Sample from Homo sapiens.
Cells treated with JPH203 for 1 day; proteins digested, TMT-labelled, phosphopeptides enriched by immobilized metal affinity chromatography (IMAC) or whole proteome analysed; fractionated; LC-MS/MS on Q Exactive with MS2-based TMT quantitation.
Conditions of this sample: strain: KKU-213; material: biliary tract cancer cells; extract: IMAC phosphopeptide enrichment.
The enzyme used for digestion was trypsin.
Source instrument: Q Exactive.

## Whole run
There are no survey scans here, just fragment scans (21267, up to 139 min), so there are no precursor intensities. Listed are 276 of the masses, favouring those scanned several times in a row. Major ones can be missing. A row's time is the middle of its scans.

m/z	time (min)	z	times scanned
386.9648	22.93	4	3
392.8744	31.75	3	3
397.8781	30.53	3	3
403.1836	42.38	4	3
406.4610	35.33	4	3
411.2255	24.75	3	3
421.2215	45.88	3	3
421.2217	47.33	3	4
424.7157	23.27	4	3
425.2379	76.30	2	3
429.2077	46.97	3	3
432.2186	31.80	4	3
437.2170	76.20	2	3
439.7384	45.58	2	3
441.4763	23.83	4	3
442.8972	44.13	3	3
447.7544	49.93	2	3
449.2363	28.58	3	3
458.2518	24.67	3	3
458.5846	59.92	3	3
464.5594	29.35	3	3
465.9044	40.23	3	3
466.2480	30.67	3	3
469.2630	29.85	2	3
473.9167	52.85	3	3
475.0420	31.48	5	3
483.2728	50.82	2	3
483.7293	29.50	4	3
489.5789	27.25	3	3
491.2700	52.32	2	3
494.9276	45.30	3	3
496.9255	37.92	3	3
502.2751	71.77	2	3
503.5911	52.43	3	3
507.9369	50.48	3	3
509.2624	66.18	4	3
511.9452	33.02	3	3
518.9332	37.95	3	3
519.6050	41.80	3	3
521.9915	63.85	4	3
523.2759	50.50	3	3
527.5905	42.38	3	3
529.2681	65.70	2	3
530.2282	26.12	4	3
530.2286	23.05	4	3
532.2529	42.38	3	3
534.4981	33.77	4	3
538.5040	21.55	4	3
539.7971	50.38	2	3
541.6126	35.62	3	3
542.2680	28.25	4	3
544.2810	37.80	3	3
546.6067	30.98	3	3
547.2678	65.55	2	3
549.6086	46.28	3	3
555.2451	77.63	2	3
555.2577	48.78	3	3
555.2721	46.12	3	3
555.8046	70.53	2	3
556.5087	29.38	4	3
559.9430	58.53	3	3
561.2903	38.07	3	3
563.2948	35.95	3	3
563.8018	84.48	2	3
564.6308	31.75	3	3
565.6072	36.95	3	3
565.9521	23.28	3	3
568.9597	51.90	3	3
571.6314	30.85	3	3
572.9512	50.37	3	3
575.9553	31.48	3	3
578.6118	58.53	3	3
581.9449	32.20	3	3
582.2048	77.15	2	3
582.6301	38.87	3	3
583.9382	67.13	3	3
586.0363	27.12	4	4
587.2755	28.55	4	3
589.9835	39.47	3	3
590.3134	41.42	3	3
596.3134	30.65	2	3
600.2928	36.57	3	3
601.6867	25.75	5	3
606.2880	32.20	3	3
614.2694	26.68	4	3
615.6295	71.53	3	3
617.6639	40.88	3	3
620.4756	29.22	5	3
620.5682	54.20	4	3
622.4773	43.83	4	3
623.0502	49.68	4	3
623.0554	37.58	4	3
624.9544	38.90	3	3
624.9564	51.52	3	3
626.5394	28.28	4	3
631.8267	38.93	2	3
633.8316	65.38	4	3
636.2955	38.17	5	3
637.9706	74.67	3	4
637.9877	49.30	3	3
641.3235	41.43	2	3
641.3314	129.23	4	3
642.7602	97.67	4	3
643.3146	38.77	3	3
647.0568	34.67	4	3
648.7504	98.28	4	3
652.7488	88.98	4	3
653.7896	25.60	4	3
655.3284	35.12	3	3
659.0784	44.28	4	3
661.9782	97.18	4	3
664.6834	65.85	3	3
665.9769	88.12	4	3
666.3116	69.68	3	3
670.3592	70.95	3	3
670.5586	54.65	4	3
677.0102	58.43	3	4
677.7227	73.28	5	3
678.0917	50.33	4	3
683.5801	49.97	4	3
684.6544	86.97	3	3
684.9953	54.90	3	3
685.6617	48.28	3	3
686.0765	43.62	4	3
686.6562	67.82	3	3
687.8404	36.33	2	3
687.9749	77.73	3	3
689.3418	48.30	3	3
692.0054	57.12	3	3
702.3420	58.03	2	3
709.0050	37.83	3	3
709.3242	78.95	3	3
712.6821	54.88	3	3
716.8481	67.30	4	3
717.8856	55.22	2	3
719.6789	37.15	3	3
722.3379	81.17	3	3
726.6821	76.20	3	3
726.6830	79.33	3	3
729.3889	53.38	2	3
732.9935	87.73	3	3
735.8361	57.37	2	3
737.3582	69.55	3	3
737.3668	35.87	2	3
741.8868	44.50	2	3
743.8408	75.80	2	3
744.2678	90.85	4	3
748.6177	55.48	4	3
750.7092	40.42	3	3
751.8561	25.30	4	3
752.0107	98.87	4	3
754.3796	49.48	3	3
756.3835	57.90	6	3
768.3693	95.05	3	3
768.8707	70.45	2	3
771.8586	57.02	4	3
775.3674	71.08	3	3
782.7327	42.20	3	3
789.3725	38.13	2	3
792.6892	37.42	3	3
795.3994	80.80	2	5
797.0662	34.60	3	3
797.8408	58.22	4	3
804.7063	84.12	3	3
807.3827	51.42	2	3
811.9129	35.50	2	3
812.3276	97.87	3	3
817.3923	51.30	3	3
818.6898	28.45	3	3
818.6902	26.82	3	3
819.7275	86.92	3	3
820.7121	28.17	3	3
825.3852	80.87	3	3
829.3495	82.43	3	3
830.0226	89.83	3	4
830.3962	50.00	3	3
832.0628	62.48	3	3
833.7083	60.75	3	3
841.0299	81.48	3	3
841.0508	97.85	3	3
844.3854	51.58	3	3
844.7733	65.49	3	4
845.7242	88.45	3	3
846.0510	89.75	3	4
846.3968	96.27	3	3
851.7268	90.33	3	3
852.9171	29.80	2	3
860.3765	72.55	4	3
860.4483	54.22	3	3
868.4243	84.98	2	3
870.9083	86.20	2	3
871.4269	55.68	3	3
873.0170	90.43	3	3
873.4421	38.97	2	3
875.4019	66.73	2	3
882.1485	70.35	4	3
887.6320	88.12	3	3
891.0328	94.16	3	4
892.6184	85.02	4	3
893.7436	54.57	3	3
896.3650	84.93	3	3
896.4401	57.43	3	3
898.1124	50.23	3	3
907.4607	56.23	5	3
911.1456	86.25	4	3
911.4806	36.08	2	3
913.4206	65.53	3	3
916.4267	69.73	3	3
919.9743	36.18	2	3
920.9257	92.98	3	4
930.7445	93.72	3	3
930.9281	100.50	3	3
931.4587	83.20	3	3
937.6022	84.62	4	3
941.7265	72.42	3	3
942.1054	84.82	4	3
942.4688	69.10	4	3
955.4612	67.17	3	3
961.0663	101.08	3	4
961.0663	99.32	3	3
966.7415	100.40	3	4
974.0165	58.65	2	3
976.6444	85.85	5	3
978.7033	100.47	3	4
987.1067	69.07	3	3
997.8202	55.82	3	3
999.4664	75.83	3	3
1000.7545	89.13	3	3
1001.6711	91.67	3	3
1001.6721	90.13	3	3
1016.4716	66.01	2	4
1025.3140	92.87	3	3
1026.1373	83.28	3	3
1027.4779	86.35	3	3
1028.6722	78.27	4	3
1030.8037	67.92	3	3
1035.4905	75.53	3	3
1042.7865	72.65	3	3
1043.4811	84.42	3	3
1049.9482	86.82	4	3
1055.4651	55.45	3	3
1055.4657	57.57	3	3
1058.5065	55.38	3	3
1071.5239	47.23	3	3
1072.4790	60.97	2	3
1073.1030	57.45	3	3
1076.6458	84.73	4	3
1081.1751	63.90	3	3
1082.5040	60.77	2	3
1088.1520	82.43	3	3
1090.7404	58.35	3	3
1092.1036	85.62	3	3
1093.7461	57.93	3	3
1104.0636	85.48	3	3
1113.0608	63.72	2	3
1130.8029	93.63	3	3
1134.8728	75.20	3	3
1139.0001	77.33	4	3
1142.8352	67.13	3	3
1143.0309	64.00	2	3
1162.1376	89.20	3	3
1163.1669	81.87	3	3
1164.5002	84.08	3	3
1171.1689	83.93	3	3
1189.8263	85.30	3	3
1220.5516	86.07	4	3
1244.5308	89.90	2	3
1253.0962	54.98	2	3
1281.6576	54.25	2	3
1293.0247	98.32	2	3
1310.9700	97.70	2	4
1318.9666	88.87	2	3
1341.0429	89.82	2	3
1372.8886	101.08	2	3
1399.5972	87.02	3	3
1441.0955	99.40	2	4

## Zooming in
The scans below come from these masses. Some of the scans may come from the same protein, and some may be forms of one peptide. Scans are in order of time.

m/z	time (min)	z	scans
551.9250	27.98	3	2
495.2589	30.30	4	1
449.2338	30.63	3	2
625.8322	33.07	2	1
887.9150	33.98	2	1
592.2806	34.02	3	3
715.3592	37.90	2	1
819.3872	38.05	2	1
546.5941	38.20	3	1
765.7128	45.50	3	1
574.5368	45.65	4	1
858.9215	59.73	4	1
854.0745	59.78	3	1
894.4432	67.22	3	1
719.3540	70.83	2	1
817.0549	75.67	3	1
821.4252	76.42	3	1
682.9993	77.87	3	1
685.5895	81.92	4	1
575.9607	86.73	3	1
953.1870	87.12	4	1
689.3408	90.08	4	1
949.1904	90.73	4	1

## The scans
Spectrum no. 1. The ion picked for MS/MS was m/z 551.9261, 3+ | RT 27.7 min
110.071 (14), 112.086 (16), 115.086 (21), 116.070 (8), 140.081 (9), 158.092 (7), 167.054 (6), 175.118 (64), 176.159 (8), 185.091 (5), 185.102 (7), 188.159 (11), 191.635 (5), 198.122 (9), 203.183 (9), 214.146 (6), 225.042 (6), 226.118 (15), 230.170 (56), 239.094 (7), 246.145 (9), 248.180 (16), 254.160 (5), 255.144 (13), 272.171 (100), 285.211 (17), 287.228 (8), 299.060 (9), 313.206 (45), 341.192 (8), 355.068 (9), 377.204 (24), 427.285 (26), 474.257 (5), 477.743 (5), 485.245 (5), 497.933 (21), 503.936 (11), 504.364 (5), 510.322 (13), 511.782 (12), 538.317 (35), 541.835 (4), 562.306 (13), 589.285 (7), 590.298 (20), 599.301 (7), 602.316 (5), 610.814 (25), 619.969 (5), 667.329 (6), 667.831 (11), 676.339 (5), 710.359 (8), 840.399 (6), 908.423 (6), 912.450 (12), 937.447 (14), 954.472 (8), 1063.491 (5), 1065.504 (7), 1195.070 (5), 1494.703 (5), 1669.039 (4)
Identified fragments: [(112.086, "immonium R-NH3"), (158.092, "y1-NH3+"), (175.118, "y1+"), (230.170, "whole tag"), (254.160, "y2-H2O+"), (255.144, "y2-NH3+"), (272.171, "y2+"), (341.192, "y3-H3PO4+"), (377.204, "b1+"), (474.257, "b2+"), (477.743, "y9-H3PO4++"), (485.245, "int. PSSGR"), (538.317, "b3-CH4SO+"), (590.298, "y11-H3PO4++"), (599.301, "b9-H2O++"), (602.316, "b3+"), (954.472, "y9-H3PO4+")]
Sequences that fit:
1. [TMT6plex]-M[Oxidation]PQPSSGRES[Phospho]PR | 90%

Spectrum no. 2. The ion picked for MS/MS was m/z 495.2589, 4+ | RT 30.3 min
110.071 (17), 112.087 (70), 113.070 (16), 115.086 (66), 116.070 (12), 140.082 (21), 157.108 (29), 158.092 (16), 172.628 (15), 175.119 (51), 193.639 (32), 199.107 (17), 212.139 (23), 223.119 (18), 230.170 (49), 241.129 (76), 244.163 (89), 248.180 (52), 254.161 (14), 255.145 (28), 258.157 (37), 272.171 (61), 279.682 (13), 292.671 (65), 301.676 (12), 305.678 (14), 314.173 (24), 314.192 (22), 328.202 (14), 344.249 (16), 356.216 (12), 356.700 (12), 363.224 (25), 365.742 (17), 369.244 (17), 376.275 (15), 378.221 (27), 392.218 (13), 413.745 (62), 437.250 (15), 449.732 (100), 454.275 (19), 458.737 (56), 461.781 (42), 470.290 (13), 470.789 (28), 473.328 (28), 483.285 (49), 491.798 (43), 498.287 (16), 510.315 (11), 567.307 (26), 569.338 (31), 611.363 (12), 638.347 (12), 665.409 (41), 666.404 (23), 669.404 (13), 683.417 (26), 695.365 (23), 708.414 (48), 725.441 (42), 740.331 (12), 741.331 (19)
Identified fragments: [(112.087, "immonium R-NH3"), (157.108, "y1-H2O+"), (158.092, "y1-NH3+"), (175.119, "y1+"), (193.639, "b1++"), (230.170, "whole tag"), (254.161, "y2-H2O+"), (255.145, "y2-NH3+"), (258.157, "b2++"), (272.171, "y2+"), (292.671, "b3-H3PO4++"), (328.202, "y8+++"), (356.700, "b5-H3PO4++"), (363.224, "y6++"), (392.218, "b6-H3PO4++"), (449.732, "b7-H3PO4++"), (454.275, "int. RPTV"), (483.285, "y8-NH3++"), (491.798, "y8++"), (498.287, "b2-NH3+"), (510.315, "y4-NH3+"), (611.363, "y5-NH3+"), (708.414, "y6-NH3+"), (725.441, "y6+")]
Sequences that fit:
1. [TMT6plex]-RES[Phospho]AGADTRPTVRPR | 99%

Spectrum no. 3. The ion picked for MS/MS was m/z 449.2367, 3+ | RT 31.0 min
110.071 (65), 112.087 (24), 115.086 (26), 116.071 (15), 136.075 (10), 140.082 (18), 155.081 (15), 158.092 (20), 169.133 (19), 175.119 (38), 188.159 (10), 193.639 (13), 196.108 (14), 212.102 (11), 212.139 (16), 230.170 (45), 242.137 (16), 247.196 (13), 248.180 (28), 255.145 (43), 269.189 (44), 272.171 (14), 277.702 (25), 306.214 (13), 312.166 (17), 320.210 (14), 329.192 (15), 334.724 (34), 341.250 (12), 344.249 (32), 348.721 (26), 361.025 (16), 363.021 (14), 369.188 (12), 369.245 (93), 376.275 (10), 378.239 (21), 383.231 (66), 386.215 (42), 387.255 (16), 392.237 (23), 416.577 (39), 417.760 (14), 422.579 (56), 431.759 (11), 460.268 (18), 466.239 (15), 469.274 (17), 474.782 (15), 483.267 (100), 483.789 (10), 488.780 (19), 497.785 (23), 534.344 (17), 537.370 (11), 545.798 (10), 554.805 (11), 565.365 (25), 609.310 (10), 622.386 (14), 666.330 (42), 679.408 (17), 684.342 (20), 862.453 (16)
Identified fragments: [(112.087, "immonium R-NH3"), (155.081, "int. PG"), (158.092, "y1-NH3+"), (175.119, "y1+"), (193.639, "b1++"), (212.102, "int. PGG"), (230.170, "whole tag"), (242.137, "y5++"), (255.145, "y2-NH3+"), (272.171, "y2+"), (312.166, "y3-NH3+"), (320.210, "b4++"), (329.192, "y3+"), (348.721, "b5++"), (369.188, "y4-NH3+"), (383.231, "b6-H3PO4++"), (386.215, "y4+"), (416.577, "p-H3PO4+++"), (431.759, "b7-H3PO4++"), (460.268, "b8-H3PO4++"), (466.239, "y5-NH3+"), (483.267, "y5+"), (488.780, "b9-H3PO4++"), (565.365, "b3-NH3+"), (609.310, "y7-H3PO4+"), (622.386, "b4-NH3+"), (666.330, "y8-H3PO4+"), (679.408, "b5-NH3+"), (862.453, "y10-H3PO4+")]
Sequences that fit:
1. [TMT6plex]-RPVGGS[Phospho]PGGPR | 99%

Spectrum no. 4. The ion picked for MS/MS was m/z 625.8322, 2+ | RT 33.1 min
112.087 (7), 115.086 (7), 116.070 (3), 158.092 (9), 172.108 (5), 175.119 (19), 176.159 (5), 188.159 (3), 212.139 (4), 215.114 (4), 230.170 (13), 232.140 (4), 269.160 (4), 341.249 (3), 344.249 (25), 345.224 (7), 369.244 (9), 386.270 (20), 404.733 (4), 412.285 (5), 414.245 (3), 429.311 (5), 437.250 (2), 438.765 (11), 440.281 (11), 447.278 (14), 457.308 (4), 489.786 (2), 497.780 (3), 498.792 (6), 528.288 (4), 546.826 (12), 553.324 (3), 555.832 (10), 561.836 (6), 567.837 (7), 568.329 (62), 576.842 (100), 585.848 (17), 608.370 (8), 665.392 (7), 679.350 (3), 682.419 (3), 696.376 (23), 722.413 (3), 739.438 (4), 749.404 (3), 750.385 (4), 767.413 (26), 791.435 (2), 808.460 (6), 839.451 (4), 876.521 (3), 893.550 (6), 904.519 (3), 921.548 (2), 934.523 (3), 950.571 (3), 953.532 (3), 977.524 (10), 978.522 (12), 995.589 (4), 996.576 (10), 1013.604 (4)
Identified fragments: [(112.087, "immonium R-NH3"), (158.092, "y1-NH3+"), (175.119, "y1+"), (215.114, "y2-NH3+"), (230.170, "whole tag"), (232.140, "y2+"), (345.224, "y3+"), (386.270, "b1+"), (404.733, "b7-H3PO4++"), (414.245, "y4-H3PO4+"), (429.311, "a2+"), (440.281, "b2-NH3+"), (457.308, "b2+"), (489.786, "b9-H3PO4++"), (528.288, "y6-H3PO4+"), (576.842, "p-H3PO4++"), (608.370, "b4-NH3+"), (665.392, "b5-NH3+"), (682.419, "b5+"), (696.376, "y8-H3PO4+"), (722.413, "b6-NH3+"), (739.438, "b6+"), (767.413, "y9-H3PO4+"), (808.460, "b7-H3PO4+"), (921.548, "b8-H3PO4+")]
Sequences that fit:
1. [TMT6plex]-RAPAGGS[Phospho]LGR | 99%

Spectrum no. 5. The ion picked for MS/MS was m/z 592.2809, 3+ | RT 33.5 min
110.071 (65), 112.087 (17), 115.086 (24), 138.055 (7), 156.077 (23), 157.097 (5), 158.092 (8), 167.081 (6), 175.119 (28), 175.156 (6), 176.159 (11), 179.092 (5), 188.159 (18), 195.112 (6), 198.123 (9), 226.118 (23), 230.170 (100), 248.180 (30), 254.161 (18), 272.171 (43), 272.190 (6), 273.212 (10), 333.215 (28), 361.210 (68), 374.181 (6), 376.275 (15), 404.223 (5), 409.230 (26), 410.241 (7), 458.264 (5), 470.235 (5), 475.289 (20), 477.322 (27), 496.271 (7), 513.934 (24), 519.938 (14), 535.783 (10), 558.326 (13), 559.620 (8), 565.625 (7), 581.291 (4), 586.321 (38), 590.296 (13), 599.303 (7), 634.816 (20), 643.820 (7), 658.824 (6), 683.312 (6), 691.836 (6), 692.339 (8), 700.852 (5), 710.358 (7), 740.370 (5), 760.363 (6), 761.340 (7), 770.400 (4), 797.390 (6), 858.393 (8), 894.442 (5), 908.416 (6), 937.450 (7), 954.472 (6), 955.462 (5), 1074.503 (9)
Identified fragments: [(110.071, "immonium H"), (112.087, "immonium R-NH3"), (156.077, "y1+"), (230.170, "whole tag"), (333.215, "a1+"), (361.210, "b1+"), (409.230, "y3+"), (458.264, "b2+"), (535.783, "b8++"), (558.326, "a3+"), (559.620, "p-H3PO4+++"), (586.321, "b3+"), (634.816, "b10-H3PO4++"), (658.824, "y12-H3PO4++"), (770.400, "b5+")]
Sequences that fit:
1. [TMT6plex]-MPQPSSGRES[Phospho]PRH | 95%

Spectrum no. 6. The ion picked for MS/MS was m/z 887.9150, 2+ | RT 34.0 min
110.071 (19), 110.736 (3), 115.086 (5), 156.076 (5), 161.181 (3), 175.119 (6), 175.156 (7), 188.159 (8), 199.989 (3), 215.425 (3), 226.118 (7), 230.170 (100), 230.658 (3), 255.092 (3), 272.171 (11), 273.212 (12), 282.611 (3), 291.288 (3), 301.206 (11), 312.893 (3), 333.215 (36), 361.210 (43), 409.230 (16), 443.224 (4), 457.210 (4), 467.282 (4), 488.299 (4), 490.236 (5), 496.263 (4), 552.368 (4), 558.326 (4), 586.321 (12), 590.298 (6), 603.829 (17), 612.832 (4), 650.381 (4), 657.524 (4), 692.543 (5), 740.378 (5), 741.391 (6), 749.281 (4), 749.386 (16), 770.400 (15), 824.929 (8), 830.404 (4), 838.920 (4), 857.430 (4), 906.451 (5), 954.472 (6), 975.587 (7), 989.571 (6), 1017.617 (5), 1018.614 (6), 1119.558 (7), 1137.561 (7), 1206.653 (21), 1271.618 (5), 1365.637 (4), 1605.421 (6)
The same neutral mass as scan 5, at another charge and at about the same time. Shared peaks include scan 5's b1+, b3+, b5+, y1+ and y3+.
Identified fragments: [(110.071, "immonium H"), (156.076, "y1+"), (230.170, "whole tag"), (333.215, "a1+"), (361.210, "b1+"), (409.230, "y3+"), (558.326, "a3+"), (586.321, "b3+"), (770.400, "b5+"), (838.920, "p-H3PO4++"), (857.430, "b6+")]
Sequences that fit:
1. [TMT6plex]-MPQPSSGRES[Phospho]PRH | 60%
2. [TMT6plex]-MPQPSS[Phospho]GRESPRH | 30%
3. [TMT6plex]-MPQPS[Phospho]SGRESPRH | 5%
The doubt is over which residue is modified.

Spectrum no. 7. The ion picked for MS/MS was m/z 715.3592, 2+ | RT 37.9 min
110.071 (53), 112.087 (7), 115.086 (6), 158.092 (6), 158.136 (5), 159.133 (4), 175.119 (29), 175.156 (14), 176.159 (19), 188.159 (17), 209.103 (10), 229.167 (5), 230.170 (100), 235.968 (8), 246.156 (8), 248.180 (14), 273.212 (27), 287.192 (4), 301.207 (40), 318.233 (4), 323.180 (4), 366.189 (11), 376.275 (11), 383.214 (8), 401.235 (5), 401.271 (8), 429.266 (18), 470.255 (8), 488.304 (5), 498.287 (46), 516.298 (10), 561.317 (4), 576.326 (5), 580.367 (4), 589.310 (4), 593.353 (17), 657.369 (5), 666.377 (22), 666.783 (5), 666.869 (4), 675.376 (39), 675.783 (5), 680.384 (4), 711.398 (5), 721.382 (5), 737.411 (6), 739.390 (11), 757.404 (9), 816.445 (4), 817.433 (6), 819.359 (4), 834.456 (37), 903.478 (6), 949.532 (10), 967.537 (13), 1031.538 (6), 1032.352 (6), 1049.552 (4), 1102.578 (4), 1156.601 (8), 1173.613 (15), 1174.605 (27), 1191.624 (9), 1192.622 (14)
Identified fragments: [(110.071, "immonium H"), (112.087, "immonium R-NH3"), (158.092, "y1-NH3+"), (175.119, "y1+"), (209.103, "int. HA"), (230.170, "whole tag"), (246.156, "y2+"), (273.212, "a1+"), (301.207, "b1+"), (366.189, "y3-NH3+"), (383.214, "y3+"), (401.271, "a2+"), (429.266, "b2+"), (498.287, "b3-H3PO4+"), (576.326, "y5-NH3+"), (589.310, "int. PGSPLH"), (593.353, "y5+"), (666.377, "p-H3PO4++"), (680.384, "y6+"), (737.411, "y7+"), (739.390, "b6-H3PO4+"), (816.445, "y8-H2O+"), (817.433, "y8-NH3+"), (819.359, "b6-H2O+"), (834.456, "y8+"), (903.478, "y9-H3PO4+"), (949.532, "b8-H3PO4+"), (1031.538, "y10-H3PO4+")]
Sequences that fit:
1. [TMT6plex]-AQS[Phospho]PGSPLHAR | 99%

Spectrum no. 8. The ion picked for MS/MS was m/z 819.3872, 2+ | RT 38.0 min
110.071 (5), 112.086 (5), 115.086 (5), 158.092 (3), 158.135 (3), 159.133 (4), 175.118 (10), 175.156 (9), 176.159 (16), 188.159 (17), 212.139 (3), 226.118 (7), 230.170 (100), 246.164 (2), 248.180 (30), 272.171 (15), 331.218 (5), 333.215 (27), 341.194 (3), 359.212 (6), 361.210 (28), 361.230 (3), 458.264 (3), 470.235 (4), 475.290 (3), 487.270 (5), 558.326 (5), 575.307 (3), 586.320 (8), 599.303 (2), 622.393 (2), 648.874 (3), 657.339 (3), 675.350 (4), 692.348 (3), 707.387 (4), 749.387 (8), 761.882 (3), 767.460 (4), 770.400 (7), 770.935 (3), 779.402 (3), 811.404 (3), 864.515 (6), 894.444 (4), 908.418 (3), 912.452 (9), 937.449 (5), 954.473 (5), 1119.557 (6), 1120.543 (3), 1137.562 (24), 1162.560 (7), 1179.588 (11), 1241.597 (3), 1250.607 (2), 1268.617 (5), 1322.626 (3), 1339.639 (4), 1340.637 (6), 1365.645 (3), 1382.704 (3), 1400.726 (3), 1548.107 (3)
Compared with scan 1, the neutral mass is about 16.00 Da lighter. The peaks in common include scan 1's y1+ and y2+. Moved by the same mass: scan 1's b1+ to 361.210, b2+ to 458.264, b3+ to 586.320.
Identified fragments: [(112.086, "immonium R-NH3"), (158.092, "y1-NH3+"), (175.118, "y1+"), (230.170, "whole tag"), (272.171, "y2+"), (333.215, "a1+"), (341.194, "y3-H3PO4+"), (361.210, "b1+"), (458.264, "b2+"), (470.235, "y4-H3PO4+"), (558.326, "a3+"), (586.320, "b3+"), (770.400, "b5+"), (954.473, "y9-H3PO4+"), (1179.588, "y11-H3PO4+"), (1268.617, "b10-H3PO4+")]
Sequences that fit:
1. [TMT6plex]-MPQPSSGRES[Phospho]PR | 98%

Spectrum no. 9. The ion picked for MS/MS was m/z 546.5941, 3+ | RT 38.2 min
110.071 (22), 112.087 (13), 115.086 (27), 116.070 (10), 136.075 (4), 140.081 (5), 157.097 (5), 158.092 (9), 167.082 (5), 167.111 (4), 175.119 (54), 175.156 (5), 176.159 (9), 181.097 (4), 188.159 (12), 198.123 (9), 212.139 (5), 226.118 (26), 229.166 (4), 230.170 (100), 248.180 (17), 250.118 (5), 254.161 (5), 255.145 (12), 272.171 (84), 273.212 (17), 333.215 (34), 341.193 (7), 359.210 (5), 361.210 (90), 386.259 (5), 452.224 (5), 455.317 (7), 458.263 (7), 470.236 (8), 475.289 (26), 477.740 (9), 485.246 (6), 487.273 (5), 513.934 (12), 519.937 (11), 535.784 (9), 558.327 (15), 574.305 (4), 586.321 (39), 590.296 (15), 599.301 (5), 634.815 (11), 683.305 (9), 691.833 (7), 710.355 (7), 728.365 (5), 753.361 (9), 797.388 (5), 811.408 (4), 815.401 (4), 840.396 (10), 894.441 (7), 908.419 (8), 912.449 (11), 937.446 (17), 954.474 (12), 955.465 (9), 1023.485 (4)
Same neutral mass as scan 8, at another charge and at about the same time. The peaks in common include scan 8's b1+, b2+, b3+, y1+ and y2+.
Identified fragments: [(112.087, "immonium R-NH3"), (158.092, "y1-NH3+"), (175.119, "y1+"), (198.123, "int. PQ-CO"), (226.118, "int. PQ"), (230.170, "whole tag"), (254.161, "y2-H2O+"), (255.145, "y2-NH3+"), (272.171, "y2+"), (333.215, "a1+"), (341.193, "y3-H3PO4+"), (361.210, "b1+"), (458.263, "b2+"), (470.236, "y4-H3PO4+"), (477.740, "y9-H3PO4++"), (485.246, "int. PSSGR"), (513.934, "p-H3PO4+++"), (535.784, "b8++"), (558.327, "a3+"), (586.321, "b3+"), (590.296, "y11-H3PO4++"), (634.815, "b10-H3PO4++"), (954.474, "y9-H3PO4+")]
Sequences that fit:
1. [TMT6plex]-MPQPSSGRES[Phospho]PR | 98%

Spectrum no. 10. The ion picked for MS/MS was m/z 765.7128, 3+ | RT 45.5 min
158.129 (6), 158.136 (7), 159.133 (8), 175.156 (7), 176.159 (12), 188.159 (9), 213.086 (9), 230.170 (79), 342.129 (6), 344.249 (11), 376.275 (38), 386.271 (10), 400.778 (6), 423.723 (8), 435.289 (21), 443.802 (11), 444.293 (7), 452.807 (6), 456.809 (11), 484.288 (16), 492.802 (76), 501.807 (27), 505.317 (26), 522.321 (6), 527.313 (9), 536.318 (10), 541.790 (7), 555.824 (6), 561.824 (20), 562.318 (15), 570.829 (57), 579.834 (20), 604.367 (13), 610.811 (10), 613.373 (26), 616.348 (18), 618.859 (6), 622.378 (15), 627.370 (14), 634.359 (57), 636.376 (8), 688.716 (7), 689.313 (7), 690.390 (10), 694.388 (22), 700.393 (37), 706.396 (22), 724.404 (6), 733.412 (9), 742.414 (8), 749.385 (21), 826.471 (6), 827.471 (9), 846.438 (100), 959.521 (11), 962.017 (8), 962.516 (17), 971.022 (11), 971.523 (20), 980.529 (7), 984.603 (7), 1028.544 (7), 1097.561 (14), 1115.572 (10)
Identified fragments: [(230.170, "whole tag"), (342.129, "int. PDE"), (376.275, "y1+"), (386.271, "b1+"), (400.778, "b3++"), (423.723, "y5++"), (435.289, "b4-H3PO4++"), (492.802, "b5-H3PO4++"), (505.317, "y2+"), (536.318, "b6-H3PO4++"), (541.790, "b5++"), (616.348, "y3-H2O+"), (634.359, "y3+"), (749.385, "y4+"), (846.438, "y5+"), (959.521, "y6+"), (984.603, "b5-H3PO4+"), (1028.544, "y7-H3PO4+"), (1115.572, "y8-H3PO4+")]
Sequences that fit:
1. [TMT6plex]-RK[TMT6plex]GS[Phospho]DSS[Phospho]IPDEEK[TMT6plex] | 95%

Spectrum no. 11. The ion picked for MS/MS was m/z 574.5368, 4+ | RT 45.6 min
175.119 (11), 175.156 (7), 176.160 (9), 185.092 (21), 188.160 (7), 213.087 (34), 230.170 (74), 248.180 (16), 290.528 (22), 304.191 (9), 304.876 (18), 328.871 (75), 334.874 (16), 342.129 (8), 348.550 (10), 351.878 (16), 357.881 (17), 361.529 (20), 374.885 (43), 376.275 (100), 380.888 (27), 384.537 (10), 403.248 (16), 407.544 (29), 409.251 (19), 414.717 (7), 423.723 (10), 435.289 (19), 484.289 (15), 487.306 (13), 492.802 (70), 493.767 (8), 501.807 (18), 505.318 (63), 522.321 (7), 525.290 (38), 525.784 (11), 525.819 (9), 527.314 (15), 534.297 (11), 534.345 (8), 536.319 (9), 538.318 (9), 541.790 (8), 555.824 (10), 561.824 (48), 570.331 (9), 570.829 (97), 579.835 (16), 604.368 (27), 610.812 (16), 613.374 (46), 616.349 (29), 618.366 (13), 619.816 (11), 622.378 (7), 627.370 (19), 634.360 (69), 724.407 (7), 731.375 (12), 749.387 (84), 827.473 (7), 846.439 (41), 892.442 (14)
The same neutral mass as scan 10, at another charge and at about the same time. Shared peaks include that scan's b5++, y1+, y2+, y3+, y4+, y5+ and y5++.
Identified fragments: [(230.170, "whole tag"), (342.129, "int. PDE"), (361.529, "b5+++"), (376.275, "y1+"), (414.717, "y5-H2O++"), (423.723, "y5++"), (435.289, "b4-H3PO4++"), (487.306, "y2-H2O+"), (492.802, "b5-H3PO4++"), (505.318, "y2+"), (536.319, "b6-H3PO4++"), (541.790, "b5++"), (616.349, "y3-H2O+"), (619.816, "b7-H3PO4++"), (634.360, "y3+"), (731.375, "y4-H2O+"), (749.387, "y4+"), (846.439, "y5+")]
Sequences that fit:
1. [TMT6plex]-RK[TMT6plex]GS[Phospho]DSS[Phospho]IPDEEK[TMT6plex] | 90%
2. [TMT6plex]-RK[TMT6plex]GS[Phospho]DS[Phospho]SIPDEEK[TMT6plex] | 5%
The doubt is over which residue is modified.

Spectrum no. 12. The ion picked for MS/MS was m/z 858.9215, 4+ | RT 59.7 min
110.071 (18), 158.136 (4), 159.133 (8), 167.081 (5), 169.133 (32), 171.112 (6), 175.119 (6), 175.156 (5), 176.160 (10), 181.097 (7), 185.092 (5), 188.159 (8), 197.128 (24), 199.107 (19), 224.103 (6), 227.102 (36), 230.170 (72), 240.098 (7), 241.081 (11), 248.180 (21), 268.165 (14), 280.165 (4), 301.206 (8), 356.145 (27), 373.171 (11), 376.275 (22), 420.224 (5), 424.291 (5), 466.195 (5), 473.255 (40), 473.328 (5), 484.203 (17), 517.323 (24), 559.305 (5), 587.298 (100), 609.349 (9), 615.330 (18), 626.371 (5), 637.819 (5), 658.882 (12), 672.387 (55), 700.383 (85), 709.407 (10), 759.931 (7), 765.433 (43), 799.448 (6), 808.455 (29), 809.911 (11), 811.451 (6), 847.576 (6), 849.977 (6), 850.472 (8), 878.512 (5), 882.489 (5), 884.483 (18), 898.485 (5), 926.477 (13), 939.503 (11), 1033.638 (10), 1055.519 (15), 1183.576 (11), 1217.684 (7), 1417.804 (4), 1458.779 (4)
Identified fragments: [(169.133, "int. PV-CO"), (171.112, "int. VA"), (181.097, "int. PT-H2O"), (197.128, "int. PV"), (199.107, "int. PT"), (227.102, "int. PE"), (230.170, "whole tag"), (268.165, "int. PVA"), (301.206, "b1+"), (356.145, "int. PEE"), (376.275, "y1+"), (424.291, "y3++"), (473.255, "b3+"), (484.203, "int. PEEQ"), (517.323, "y5++"), (559.305, "a4+"), (587.298, "b4+"), (609.349, "y7-H3PO4++"), (658.882, "y8-H3PO4++"), (672.387, "a5+"), (700.383, "b5+"), (709.407, "y9-H3PO4++"), (759.931, "y10-H3PO4++"), (808.455, "y11-H3PO4++"), (847.576, "y3+"), (898.485, "a7+"), (926.477, "b7+"), (1033.638, "y5+"), (1055.519, "b8+"), (1183.576, "b9+"), (1217.684, "y7-H3PO4+"), (1417.804, "y9-H3PO4+")]
Sequences that fit:
1. [TMT6plex]-AGDNIPEEQPVAST[Phospho]PTTVS[Phospho]DGENK[TMT6plex]K[TMT6plex] via the M+1 peak | 70%
2. [TMT6plex]-AGDNIPEEQPVAS[Phospho]TPTTVS[Phospho]DGENK[TMT6plex]K[TMT6plex] via the M+1 peak | 25%
The doubt is over which residue is modified.

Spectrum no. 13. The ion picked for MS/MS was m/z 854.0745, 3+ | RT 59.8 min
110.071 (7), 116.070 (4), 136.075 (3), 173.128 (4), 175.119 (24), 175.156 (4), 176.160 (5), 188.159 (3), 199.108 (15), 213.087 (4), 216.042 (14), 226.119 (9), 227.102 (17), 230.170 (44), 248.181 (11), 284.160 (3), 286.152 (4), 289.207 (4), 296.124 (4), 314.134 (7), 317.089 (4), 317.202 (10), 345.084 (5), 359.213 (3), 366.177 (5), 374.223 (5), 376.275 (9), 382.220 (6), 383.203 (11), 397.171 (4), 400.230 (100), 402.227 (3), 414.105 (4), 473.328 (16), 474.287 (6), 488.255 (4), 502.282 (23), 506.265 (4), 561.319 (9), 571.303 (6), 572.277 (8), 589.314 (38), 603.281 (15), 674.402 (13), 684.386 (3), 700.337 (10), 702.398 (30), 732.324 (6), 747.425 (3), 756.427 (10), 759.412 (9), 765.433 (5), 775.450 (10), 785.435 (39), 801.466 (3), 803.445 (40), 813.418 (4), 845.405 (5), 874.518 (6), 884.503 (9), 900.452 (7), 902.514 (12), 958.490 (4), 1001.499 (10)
Identified fragments: [(136.075, "immonium Y"), (175.119, "y1+"), (199.108, "int. PE-CO"), (213.087, "int. DP"), (226.119, "int. PQ"), (227.102, "int. PE"), (230.170, "whole tag"), (286.152, "y2-NH3+"), (289.207, "a1+"), (317.202, "b1+"), (374.223, "b2+"), (382.220, "y3-H2O+"), (383.203, "y3-NH3+"), (400.230, "y3+"), (474.287, "a3+"), (502.282, "b3+"), (561.319, "a4+"), (571.303, "b4-H2O+"), (572.277, "y5+"), (589.314, "b4+"), (674.402, "a5+"), (684.386, "b5-H2O+"), (700.337, "y6+"), (702.398, "b5+"), (775.450, "a6+"), (785.435, "b6-H2O+"), (803.445, "b6+"), (813.418, "y7+"), (874.518, "a7+"), (884.503, "b7-H2O+"), (900.452, "y8+"), (902.514, "b7+"), (1001.499, "y9+")]
Sequences that fit:
1. [TMT6plex]-SGQSLTVPES[Phospho]TYTSIQGDPQR | 40%
2. [TMT6plex]-SGQSLTVPESTY[Phospho]TSIQGDPQR | 30%
3. [TMT6plex]-SGQSLTVPEST[Phospho]YTSIQGDPQR | 25%
The doubt is over which residue is modified.

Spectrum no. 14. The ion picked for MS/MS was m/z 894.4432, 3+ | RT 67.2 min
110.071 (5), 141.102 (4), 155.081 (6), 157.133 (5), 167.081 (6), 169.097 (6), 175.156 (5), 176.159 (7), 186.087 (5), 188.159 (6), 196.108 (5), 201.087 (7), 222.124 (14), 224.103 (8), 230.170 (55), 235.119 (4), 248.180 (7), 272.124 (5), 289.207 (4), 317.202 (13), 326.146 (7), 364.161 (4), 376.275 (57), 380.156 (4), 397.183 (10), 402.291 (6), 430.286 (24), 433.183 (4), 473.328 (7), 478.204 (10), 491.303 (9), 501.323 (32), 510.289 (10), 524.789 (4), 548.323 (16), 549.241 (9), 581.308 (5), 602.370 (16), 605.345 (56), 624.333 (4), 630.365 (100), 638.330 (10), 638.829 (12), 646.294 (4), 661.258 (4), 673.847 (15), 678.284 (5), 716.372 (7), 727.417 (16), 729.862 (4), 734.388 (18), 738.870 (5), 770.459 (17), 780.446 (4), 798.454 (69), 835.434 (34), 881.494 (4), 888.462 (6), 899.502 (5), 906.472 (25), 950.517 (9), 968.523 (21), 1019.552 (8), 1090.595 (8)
Identified fragments: [(141.102, "int. PA-CO"), (155.081, "int. PG"), (169.097, "int. PA"), (186.087, "int. NA"), (201.087, "int. AE"), (230.170, "whole tag"), (272.124, "int. AEA"), (289.207, "a1+"), (317.202, "b1+"), (326.146, "int. PGGN"), (376.275, "y1+"), (397.183, "int. PGGNA"), (402.291, "a2+"), (430.286, "b2+"), (473.328, "a3+"), (491.303, "y2+"), (501.323, "b3+"), (548.323, "y3+"), (602.370, "a4+"), (605.345, "y4+"), (630.365, "b4+"), (716.372, "y5-H2O+"), (727.417, "b5+"), (734.388, "y5+"), (770.459, "a6+"), (780.446, "b6-H2O+"), (798.454, "b6+"), (835.434, "y6+"), (881.494, "b7-H2O+"), (888.462, "y7-H2O+"), (899.502, "b7+"), (906.472, "y7+"), (968.523, "b8-H3PO4+"), (1019.552, "y8+"), (1090.595, "y9+")]
Sequences that fit:
1. [TMT6plex]-SLAEPATS[Phospho]PGGNAEALATEGGDK[TMT6plex] | 98%

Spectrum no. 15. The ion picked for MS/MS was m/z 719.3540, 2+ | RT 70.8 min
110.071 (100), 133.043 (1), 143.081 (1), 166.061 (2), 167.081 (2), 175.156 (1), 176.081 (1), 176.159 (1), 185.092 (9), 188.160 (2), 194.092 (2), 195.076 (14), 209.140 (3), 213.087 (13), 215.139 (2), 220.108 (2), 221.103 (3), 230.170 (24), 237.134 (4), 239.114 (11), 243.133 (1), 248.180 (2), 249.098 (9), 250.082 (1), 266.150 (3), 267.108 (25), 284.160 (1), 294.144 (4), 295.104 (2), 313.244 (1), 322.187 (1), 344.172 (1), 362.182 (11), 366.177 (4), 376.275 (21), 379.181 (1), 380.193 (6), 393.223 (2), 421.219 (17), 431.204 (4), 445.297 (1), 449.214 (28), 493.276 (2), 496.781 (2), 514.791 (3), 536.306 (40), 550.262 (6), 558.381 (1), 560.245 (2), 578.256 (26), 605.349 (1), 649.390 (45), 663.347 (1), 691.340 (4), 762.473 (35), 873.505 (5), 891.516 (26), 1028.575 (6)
Identified fragments: [(110.071, "immonium H"), (133.043, "immonium C(cam)"), (209.140, "int. VH-CO"), (213.087, "b2-H3PO4+"), (215.139, "int. EI-CO"), (230.170, "whole tag"), (237.134, "int. VH"), (239.114, "int. HE-CO"), (243.133, "int. EI"), (249.098, "int. HE-H2O"), (267.108, "int. HE"), (362.182, "int. HEI-H2O"), (366.177, "int. VHE"), (376.275, "y1+"), (380.193, "int. HEI"), (449.214, "b4-H3PO4+"), (493.276, "int. HEIL"), (514.791, "y6++"), (536.306, "y2+"), (578.256, "b5-H3PO4+"), (649.390, "y3+"), (691.340, "b6-H3PO4+"), (762.473, "y4+"), (873.505, "y5-H2O+"), (891.516, "y5+"), (1028.575, "y6+")]
Sequences that fit:
1. [Acetyl]-S[Phospho]TVHEILC[Carbamidomethyl]K[TMT6plex] | 75%
2. [Acetyl]-ST[Phospho]VHEILC[Carbamidomethyl]K[TMT6plex] | 25%
The doubt is over which residue is modified.

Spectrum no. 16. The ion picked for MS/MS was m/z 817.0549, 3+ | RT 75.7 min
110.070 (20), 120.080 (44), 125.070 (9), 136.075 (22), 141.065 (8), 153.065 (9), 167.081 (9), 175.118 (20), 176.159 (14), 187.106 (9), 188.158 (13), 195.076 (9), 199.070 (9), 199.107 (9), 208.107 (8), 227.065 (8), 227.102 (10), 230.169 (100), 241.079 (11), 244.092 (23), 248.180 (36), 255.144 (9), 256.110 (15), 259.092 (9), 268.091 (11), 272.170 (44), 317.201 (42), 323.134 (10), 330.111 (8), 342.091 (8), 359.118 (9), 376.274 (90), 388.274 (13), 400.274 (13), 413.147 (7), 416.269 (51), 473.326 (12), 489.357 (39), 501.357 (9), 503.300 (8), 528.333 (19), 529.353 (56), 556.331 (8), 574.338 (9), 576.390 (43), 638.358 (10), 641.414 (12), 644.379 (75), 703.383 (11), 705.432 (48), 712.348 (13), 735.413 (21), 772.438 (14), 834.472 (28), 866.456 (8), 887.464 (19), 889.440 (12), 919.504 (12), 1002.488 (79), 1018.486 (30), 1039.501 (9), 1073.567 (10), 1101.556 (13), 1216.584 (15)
Identified fragments: [(230.169, "whole tag"), (241.079, "int. EE-H2O"), (244.092, "int. DQ"), (259.092, "int. EE"), (317.201, "b1+"), (359.118, "int. DQD"), (376.274, "y1+"), (388.274, "a2+"), (416.269, "b2+"), (489.357, "y2+"), (501.357, "a3+"), (529.353, "b3+"), (576.390, "y3+"), (644.379, "b4+"), (705.432, "y4+"), (772.438, "b5+"), (834.472, "y5+"), (887.464, "b6+"), (1002.488, "b7+"), (1073.567, "a8+"), (1101.556, "b8+"), (1216.584, "b9+")]
Sequences that fit:
1. [TMT6plex]-SVLDQDDVDTS[Phospho]MEESLK[TMT6plex] | 65%
2. [TMT6plex]-SVLDQDDVDT[Phospho]SMEESLK[TMT6plex] | 30%
The doubt is over which residue is modified.

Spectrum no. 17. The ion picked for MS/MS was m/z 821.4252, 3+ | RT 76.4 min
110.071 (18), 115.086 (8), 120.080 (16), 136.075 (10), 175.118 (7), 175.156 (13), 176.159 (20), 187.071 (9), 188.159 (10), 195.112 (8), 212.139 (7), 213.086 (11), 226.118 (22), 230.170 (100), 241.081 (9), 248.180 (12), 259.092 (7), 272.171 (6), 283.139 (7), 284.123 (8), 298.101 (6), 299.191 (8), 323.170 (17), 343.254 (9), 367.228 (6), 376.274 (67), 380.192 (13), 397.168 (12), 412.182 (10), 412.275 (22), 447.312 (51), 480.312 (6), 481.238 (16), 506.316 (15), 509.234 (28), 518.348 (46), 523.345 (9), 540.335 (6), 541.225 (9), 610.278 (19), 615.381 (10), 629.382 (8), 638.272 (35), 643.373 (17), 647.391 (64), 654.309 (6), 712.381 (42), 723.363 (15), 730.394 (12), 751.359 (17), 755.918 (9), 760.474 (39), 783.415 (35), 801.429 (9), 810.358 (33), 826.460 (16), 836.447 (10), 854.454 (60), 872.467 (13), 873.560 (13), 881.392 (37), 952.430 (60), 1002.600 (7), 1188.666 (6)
Identified fragments: [(187.071, "int. DA"), (195.112, "int. PP"), (226.118, "int. PQ"), (230.170, "whole tag"), (241.081, "int. EE-H2O"), (259.092, "int. EE"), (283.139, "int. PQG"), (323.170, "int. PPQ"), (376.274, "y1+"), (380.192, "int. PPQG"), (397.168, "b1+"), (412.182, "int. PQGE"), (412.275, "b2-H3PO4+"), (447.312, "y2+"), (509.234, "int. PPQGE"), (518.348, "y3+"), (540.335, "b3-H3PO4+"), (541.225, "int. PQGEE"), (629.382, "y4-H2O+"), (638.272, "int. PPQGEE"), (647.391, "y4+"), (654.309, "int. PQGEEL"), (712.381, "b5-H3PO4+"), (755.918, "y12++"), (760.474, "y5+"), (783.415, "b6-H3PO4+"), (810.358, "b5+"), (854.454, "b7-H3PO4+"), (873.560, "y6+"), (881.392, "b6+"), (952.430, "b7+"), (1002.600, "y7+"), (1188.666, "y9+")]
Sequences that fit:
1. [TMT6plex]-S[Phospho]LQGDAAPPQGEELIEAAK[TMT6plex] | 99%

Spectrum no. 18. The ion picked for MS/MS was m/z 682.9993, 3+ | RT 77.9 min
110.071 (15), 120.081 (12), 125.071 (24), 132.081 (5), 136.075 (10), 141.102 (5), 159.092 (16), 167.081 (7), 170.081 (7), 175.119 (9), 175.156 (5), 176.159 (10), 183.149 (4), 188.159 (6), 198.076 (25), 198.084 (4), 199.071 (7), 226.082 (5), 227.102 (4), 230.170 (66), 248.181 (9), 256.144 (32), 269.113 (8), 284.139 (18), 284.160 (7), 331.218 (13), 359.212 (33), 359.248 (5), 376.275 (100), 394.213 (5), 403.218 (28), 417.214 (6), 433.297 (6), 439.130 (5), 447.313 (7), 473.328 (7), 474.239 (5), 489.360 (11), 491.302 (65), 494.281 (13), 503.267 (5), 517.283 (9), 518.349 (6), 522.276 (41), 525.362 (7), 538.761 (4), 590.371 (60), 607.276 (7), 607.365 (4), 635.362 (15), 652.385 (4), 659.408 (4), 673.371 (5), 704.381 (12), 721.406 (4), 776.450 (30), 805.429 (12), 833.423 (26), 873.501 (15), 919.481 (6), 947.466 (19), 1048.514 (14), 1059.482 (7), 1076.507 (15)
Identified fragments: [(136.075, "immonium Y"), (159.092, "immonium W"), (227.102, "int. EP"), (230.170, "whole tag"), (256.144, "int. PW-CO"), (284.139, "int. PW"), (331.218, "a1+"), (359.212, "b1+"), (359.248, "y1-NH3+"), (376.275, "y1+"), (491.302, "y2+"), (494.281, "a2+"), (522.276, "b2+"), (590.371, "y3+"), (607.365, "a3+"), (635.362, "b3+"), (704.381, "b4-H3PO4+"), (776.450, "y4+"), (833.423, "b5-H3PO4+"), (873.501, "y5+"), (947.466, "b6-H3PO4+"), (1076.507, "b7-H3PO4+")]
Sequences that fit:
1. [TMT6plex]-EYLS[Phospho]ENEPWVDK[TMT6plex] | 99%

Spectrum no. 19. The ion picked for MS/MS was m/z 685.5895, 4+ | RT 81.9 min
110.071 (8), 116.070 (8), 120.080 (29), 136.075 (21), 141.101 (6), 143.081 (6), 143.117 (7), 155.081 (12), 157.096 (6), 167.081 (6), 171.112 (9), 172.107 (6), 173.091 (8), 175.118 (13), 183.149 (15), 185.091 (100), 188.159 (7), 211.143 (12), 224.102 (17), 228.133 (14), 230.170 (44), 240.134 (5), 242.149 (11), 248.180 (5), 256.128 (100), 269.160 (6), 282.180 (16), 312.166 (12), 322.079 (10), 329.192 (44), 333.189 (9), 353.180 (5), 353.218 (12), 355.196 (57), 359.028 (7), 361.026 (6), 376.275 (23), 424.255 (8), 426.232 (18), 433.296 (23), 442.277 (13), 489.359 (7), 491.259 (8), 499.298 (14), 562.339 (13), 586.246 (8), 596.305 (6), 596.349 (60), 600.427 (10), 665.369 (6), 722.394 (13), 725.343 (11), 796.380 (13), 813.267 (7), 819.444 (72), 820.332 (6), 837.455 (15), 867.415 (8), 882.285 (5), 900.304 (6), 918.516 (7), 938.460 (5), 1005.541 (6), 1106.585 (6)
Identified fragments: [(143.081, "int. AA"), (143.117, "int. AV-CO"), (155.081, "int. PG"), (157.096, "a2+"), (167.081, "b2-H2O+"), (171.112, "int. AV"), (173.091, "int. AT"), (175.118, "y1+"), (183.149, "int. PL-CO"), (185.091, "b2+"), (211.143, "int. PL"), (228.133, "a3+"), (240.134, "int. AAP"), (242.149, "int. AAV"), (256.128, "b3+"), (282.180, "int. APL"), (312.166, "y3-NH3+"), (322.079, "int. PGS[Phospho]"), (329.192, "y3+"), (333.189, "y7-H3PO4++"), (353.218, "int. AAPL"), (355.196, "b4+"), (426.232, "b5+"), (442.277, "y4+"), (499.298, "y5+"), (596.349, "y6+"), (665.369, "y7-H3PO4+"), (722.394, "y8-H3PO4+"), (819.444, "y9-H3PO4+"), (918.516, "y10-H3PO4+"), (1005.541, "y11-H3PO4+"), (1106.585, "y12-H3PO4+")]
Sequences that fit:
1. [Acetyl]-AAAVAAPLAAGGEEAAATTSVPGS[Phospho]PGLPGR | 99%

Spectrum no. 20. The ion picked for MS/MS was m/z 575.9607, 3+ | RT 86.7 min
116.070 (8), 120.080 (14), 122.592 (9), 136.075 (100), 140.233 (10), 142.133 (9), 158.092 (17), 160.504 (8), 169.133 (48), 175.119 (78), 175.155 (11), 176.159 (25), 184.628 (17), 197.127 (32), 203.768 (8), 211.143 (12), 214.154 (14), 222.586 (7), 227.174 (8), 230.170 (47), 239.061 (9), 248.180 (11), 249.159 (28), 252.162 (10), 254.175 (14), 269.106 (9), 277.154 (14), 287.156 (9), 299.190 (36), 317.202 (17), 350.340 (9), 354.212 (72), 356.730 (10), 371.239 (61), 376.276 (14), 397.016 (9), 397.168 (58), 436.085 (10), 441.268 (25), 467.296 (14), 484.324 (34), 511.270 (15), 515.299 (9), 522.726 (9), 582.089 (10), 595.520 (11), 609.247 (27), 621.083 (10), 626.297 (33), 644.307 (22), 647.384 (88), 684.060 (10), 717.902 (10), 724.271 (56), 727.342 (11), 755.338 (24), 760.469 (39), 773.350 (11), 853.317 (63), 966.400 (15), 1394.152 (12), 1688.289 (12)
Identified fragments: [(136.075, "immonium Y"), (158.092, "y1-NH3+"), (169.133, "int. PV-CO"), (175.119, "y1+"), (197.127, "int. PV"), (211.143, "int. LP"), (227.174, "int. LL"), (230.170, "whole tag"), (249.159, "int. LY-CO"), (277.154, "int. LY"), (354.212, "y3-NH3+"), (371.239, "y3+"), (397.168, "b1+"), (467.296, "y4-NH3+"), (484.324, "y4+"), (511.270, "b3-H3PO4+"), (609.247, "b3+"), (626.297, "b4-H3PO4+"), (647.384, "y5+"), (724.271, "b4+"), (755.338, "b5-H3PO4+"), (760.469, "y6+"), (853.317, "b5+"), (966.400, "b6+")]
Sequences that fit:
1. [TMT6plex]-S[Phospho]PDDELLYLPVR | 99%

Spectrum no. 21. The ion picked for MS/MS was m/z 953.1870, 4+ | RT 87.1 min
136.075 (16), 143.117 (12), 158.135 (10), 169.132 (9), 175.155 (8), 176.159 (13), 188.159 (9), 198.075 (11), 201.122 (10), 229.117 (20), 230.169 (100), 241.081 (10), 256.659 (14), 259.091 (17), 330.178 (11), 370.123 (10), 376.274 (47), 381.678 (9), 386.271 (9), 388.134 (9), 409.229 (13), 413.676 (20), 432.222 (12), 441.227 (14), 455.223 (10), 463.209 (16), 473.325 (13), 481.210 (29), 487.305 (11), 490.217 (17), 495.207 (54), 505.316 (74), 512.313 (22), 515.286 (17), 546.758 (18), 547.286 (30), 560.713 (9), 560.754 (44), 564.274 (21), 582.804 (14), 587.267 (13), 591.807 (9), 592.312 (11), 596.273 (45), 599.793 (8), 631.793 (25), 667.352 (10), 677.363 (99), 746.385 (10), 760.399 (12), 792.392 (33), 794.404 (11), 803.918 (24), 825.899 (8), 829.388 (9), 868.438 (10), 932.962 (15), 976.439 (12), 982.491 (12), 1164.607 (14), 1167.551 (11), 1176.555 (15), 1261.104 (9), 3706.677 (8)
Identified fragments: [(136.075, "immonium Y"), (201.122, "int. VE-CO"), (229.117, "int. VE"), (230.169, "whole tag"), (241.081, "int. EE-H2O"), (256.659, "b3-H3PO4++"), (259.091, "int. EE"), (330.178, "b4-H3PO4++"), (370.123, "int. EEE-H2O"), (376.274, "y1+"), (386.271, "b1+"), (388.134, "int. EEE"), (413.676, "b5-H2O++"), (455.223, "b6-H3PO4++"), (487.305, "y2-H2O+"), (495.207, "b6-H2O++"), (505.316, "y2+"), (512.313, "b3-H3PO4+"), (547.286, "b8-H3PO4++"), (560.754, "b7++"), (582.804, "b9-H3PO4++"), (587.267, "b8-H2O++"), (596.273, "b8++"), (631.793, "b9++"), (667.352, "y8-H2O++"), (677.363, "y4+"), (746.385, "b5-H3PO4+"), (760.399, "y10-H2O++"), (792.392, "y5+"), (803.918, "y11-H3PO4++"), (825.899, "b13-H3PO4++"), (868.438, "y12-H3PO4++"), (932.962, "y13-H3PO4++"), (976.439, "y7-H2O+"), (982.491, "y14-H3PO4++"), (1164.607, "b9-H3PO4+"), (1261.104, "y19-H3PO4++")]
Sequences that fit:
1. [TMT6plex]-RGS[Phospho]M[Oxidation]SYLAAVEEEVEES[Phospho]SVK[TMT6plex]SDN[Deamidated]GDEK[TMT6plex] | 90%

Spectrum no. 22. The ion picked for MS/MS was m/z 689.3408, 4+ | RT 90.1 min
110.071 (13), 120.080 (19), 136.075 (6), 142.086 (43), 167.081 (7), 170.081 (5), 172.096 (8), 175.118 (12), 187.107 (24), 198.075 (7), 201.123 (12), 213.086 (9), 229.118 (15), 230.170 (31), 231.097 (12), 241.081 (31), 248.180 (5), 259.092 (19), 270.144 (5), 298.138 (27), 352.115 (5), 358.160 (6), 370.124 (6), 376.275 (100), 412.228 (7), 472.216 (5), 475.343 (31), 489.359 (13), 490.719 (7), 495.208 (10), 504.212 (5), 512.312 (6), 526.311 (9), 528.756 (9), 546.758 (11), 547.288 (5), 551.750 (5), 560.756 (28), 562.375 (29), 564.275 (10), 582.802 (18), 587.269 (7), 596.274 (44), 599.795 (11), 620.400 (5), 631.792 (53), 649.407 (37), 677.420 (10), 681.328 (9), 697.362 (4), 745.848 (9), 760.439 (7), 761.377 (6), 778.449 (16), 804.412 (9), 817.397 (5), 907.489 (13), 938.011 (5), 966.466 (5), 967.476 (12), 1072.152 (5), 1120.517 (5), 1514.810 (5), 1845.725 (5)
Relative to scan 21, the neutral mass is about 1055.38 Da lighter. The peaks in common include scan 21's b7++, b8++, b9++ and y1+.
Identified fragments: [(136.075, "immonium Y"), (187.107, "int. SV"), (201.123, "int. VE-CO"), (229.118, "int. VE"), (230.170, "whole tag"), (231.097, "int. EE-CO"), (241.081, "int. EE-H2O"), (259.092, "int. EE"), (358.160, "int. VEE"), (376.275, "y1+"), (475.343, "y2+"), (495.208, "b6-H2O++"), (504.212, "b6++"), (512.312, "b3-H2O+"), (547.288, "b8-H3PO4++"), (551.750, "b7-H2O++"), (560.756, "b7++"), (562.375, "y3+"), (582.802, "b9-H3PO4++"), (587.269, "b8-H2O++"), (596.274, "b8++"), (631.792, "b9++"), (649.407, "y4+"), (681.328, "b10++"), (745.848, "b11++"), (760.439, "y5-H2O+"), (761.377, "b12-H3PO4++"), (778.449, "y5+"), (907.489, "y6+")]
Sequences that fit:
1. [TMT6plex]-RGSM[Oxidation]S[Phospho]YLAAVEEEVEESSVK[TMT6plex] | 55%
2. [TMT6plex]-RGS[Phospho]M[Oxidation]SYLAAVEEEVEESSVK[TMT6plex] | 40%
The doubt is over which residue is modified.

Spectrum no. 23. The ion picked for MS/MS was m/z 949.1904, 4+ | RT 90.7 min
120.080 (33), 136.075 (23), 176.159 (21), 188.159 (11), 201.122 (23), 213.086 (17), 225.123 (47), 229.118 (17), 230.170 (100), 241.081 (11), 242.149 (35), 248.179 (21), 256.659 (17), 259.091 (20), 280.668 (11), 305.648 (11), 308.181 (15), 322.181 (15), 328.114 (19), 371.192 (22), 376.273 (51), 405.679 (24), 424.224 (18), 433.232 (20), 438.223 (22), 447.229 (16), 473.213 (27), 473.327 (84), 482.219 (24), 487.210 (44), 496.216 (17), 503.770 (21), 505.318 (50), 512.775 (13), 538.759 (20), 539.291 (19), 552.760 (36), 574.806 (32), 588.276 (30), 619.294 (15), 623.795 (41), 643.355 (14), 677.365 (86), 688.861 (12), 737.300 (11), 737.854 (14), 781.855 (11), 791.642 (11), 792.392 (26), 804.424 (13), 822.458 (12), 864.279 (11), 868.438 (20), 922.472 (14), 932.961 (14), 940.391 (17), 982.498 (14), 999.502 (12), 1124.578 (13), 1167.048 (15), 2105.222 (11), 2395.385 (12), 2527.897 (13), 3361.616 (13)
Relative to scan 21, this peptide measures about 15.99 Da lighter. Shared peaks include that scan's y1+, y2+, y4+ and y5+. Moved by the same mass, divided by the ion's charge: scan 21's b7++ to 552.760, b8++ to 588.276, b9++ to 623.795.
Identified fragments: [(136.075, "immonium Y"), (201.122, "int. VE-CO"), (229.118, "int. VE"), (230.170, "whole tag"), (241.081, "int. EE-H2O"), (242.149, "int. AAV"), (256.659, "b3-H3PO4++"), (259.091, "int. EE"), (305.648, "b3++"), (322.181, "b4-H3PO4++"), (371.192, "int. AAVE"), (376.273, "y1+"), (405.679, "b5-H2O++"), (447.229, "b6-H3PO4++"), (487.210, "b6-H2O++"), (496.216, "b6++"), (503.770, "b7-H3PO4++"), (505.318, "y2+"), (539.291, "b8-H3PO4++"), (552.760, "b7++"), (574.806, "b9-H3PO4++"), (588.276, "b8++"), (623.795, "b9++"), (643.355, "b4-H3PO4+"), (677.365, "y4+"), (688.861, "b11-H3PO4++"), (737.854, "b11++"), (792.392, "y5+"), (868.438, "y12-H3PO4++"), (932.961, "y13-H3PO4++"), (982.498, "y14-H3PO4++")]
Sequences that fit:
1. [TMT6plex]-RGS[Phospho]MSYLAAVEEEVEES[Phospho]SVK[TMT6plex]SDN[Deamidated]GDEK[TMT6plex] | 90%

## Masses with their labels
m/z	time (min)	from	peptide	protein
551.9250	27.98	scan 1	[TMT6plex]-M[Oxidation]PQPSSGRES[Phospho]PR	NDUFV3
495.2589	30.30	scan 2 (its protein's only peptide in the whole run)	[TMT6plex]-RES[Phospho]AGADTRPTVRPR	NDUFS3 (rests on one peptide)
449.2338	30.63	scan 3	[TMT6plex]-RPVGGS[Phospho]PGGPR	ZNRF2
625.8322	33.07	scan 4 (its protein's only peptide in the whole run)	[TMT6plex]-RAPAGGS[Phospho]LGR	LSG1 (rests on one peptide)
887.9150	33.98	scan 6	[TMT6plex]-MPQPSSGRES[Phospho]PRH (site uncertain)	NDUFV3
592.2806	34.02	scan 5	[TMT6plex]-MPQPSSGRES[Phospho]PRH	NDUFV3
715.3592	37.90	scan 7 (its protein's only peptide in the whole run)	[TMT6plex]-AQS[Phospho]PGSPLHAR	SHROOM2 (rests on one peptide)
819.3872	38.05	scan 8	[TMT6plex]-MPQPSSGRES[Phospho]PR	NDUFV3
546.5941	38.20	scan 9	[TMT6plex]-MPQPSSGRES[Phospho]PR	NDUFV3
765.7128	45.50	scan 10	[TMT6plex]-RK[TMT6plex]GS[Phospho]DSS[Phospho]IPDEEK[TMT6plex]	JMJD1C
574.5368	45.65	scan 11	[TMT6plex]-RK[TMT6plex]GS[Phospho]DSS[Phospho]IPDEEK[TMT6plex] (site uncertain)	JMJD1C
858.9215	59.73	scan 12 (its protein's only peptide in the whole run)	[TMT6plex]-AGDNIPEEQPVAST[Phospho]PTTVS[Phospho]DGENK[TMT6plex]K[TMT6plex] via the M+1 peak (site uncertain)	TMX2 (rests on one peptide)
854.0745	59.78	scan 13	[TMT6plex]-SGQSLTVPES[Phospho]TYTSIQGDPQR (site uncertain)	PAG1
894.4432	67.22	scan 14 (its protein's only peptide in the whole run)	[TMT6plex]-SLAEPATS[Phospho]PGGNAEALATEGGDK[TMT6plex]	ZBTB17 (rests on one peptide)
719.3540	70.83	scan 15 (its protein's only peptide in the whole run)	[Acetyl]-S[Phospho]TVHEILC[Carbamidomethyl]K[TMT6plex] (site uncertain)	ANXA2 (or a close relative) (rests on one peptide)
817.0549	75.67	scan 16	[TMT6plex]-SVLDQDDVDTS[Phospho]MEESLK[TMT6plex] (site uncertain)	SYNE2
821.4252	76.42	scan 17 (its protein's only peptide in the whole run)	[TMT6plex]-S[Phospho]LQGDAAPPQGEELIEAAK[TMT6plex]	DGKZ (rests on one peptide)
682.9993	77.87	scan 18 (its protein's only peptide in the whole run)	[TMT6plex]-EYLS[Phospho]ENEPWVDK[TMT6plex]	RAD17 (rests on one peptide)
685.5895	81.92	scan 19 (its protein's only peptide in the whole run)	[Acetyl]-AAAVAAPLAAGGEEAAATTSVPGS[Phospho]PGLPGR	LRCH4 (rests on one peptide)
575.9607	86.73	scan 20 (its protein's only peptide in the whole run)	[TMT6plex]-S[Phospho]PDDELLYLPVR	TP63 (rests on one peptide)
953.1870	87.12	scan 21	[TMT6plex]-RGS[Phospho]M[Oxidation]SYLAAVEEEVEES[Phospho]SVK[TMT6plex]SDN[Deamidated]GDEK[TMT6plex]	SYNE2
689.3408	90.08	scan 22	[TMT6plex]-RGSM[Oxidation]S[Phospho]YLAAVEEEVEESSVK[TMT6plex] (site uncertain)	SYNE2
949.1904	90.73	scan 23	[TMT6plex]-RGS[Phospho]MSYLAAVEEEVEES[Phospho]SVK[TMT6plex]SDN[Deamidated]GDEK[TMT6plex]	SYNE2

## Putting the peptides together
- Scans 1, 5, 6, 8 and 9: 2 peptides of NADH dehydrogenase [ubiquinone] flavoprotein 3, mitochondrial (NDUFV3, P56181). These scans cover residues 96-108 of its 108 residues.
- Scans 16, 21, 22 and 23: 3 peptides of Nesprin-2 (SYNE2, Q8WXH0). These scans cover residues 755-771 and 4106-4132 of its 6885 residues.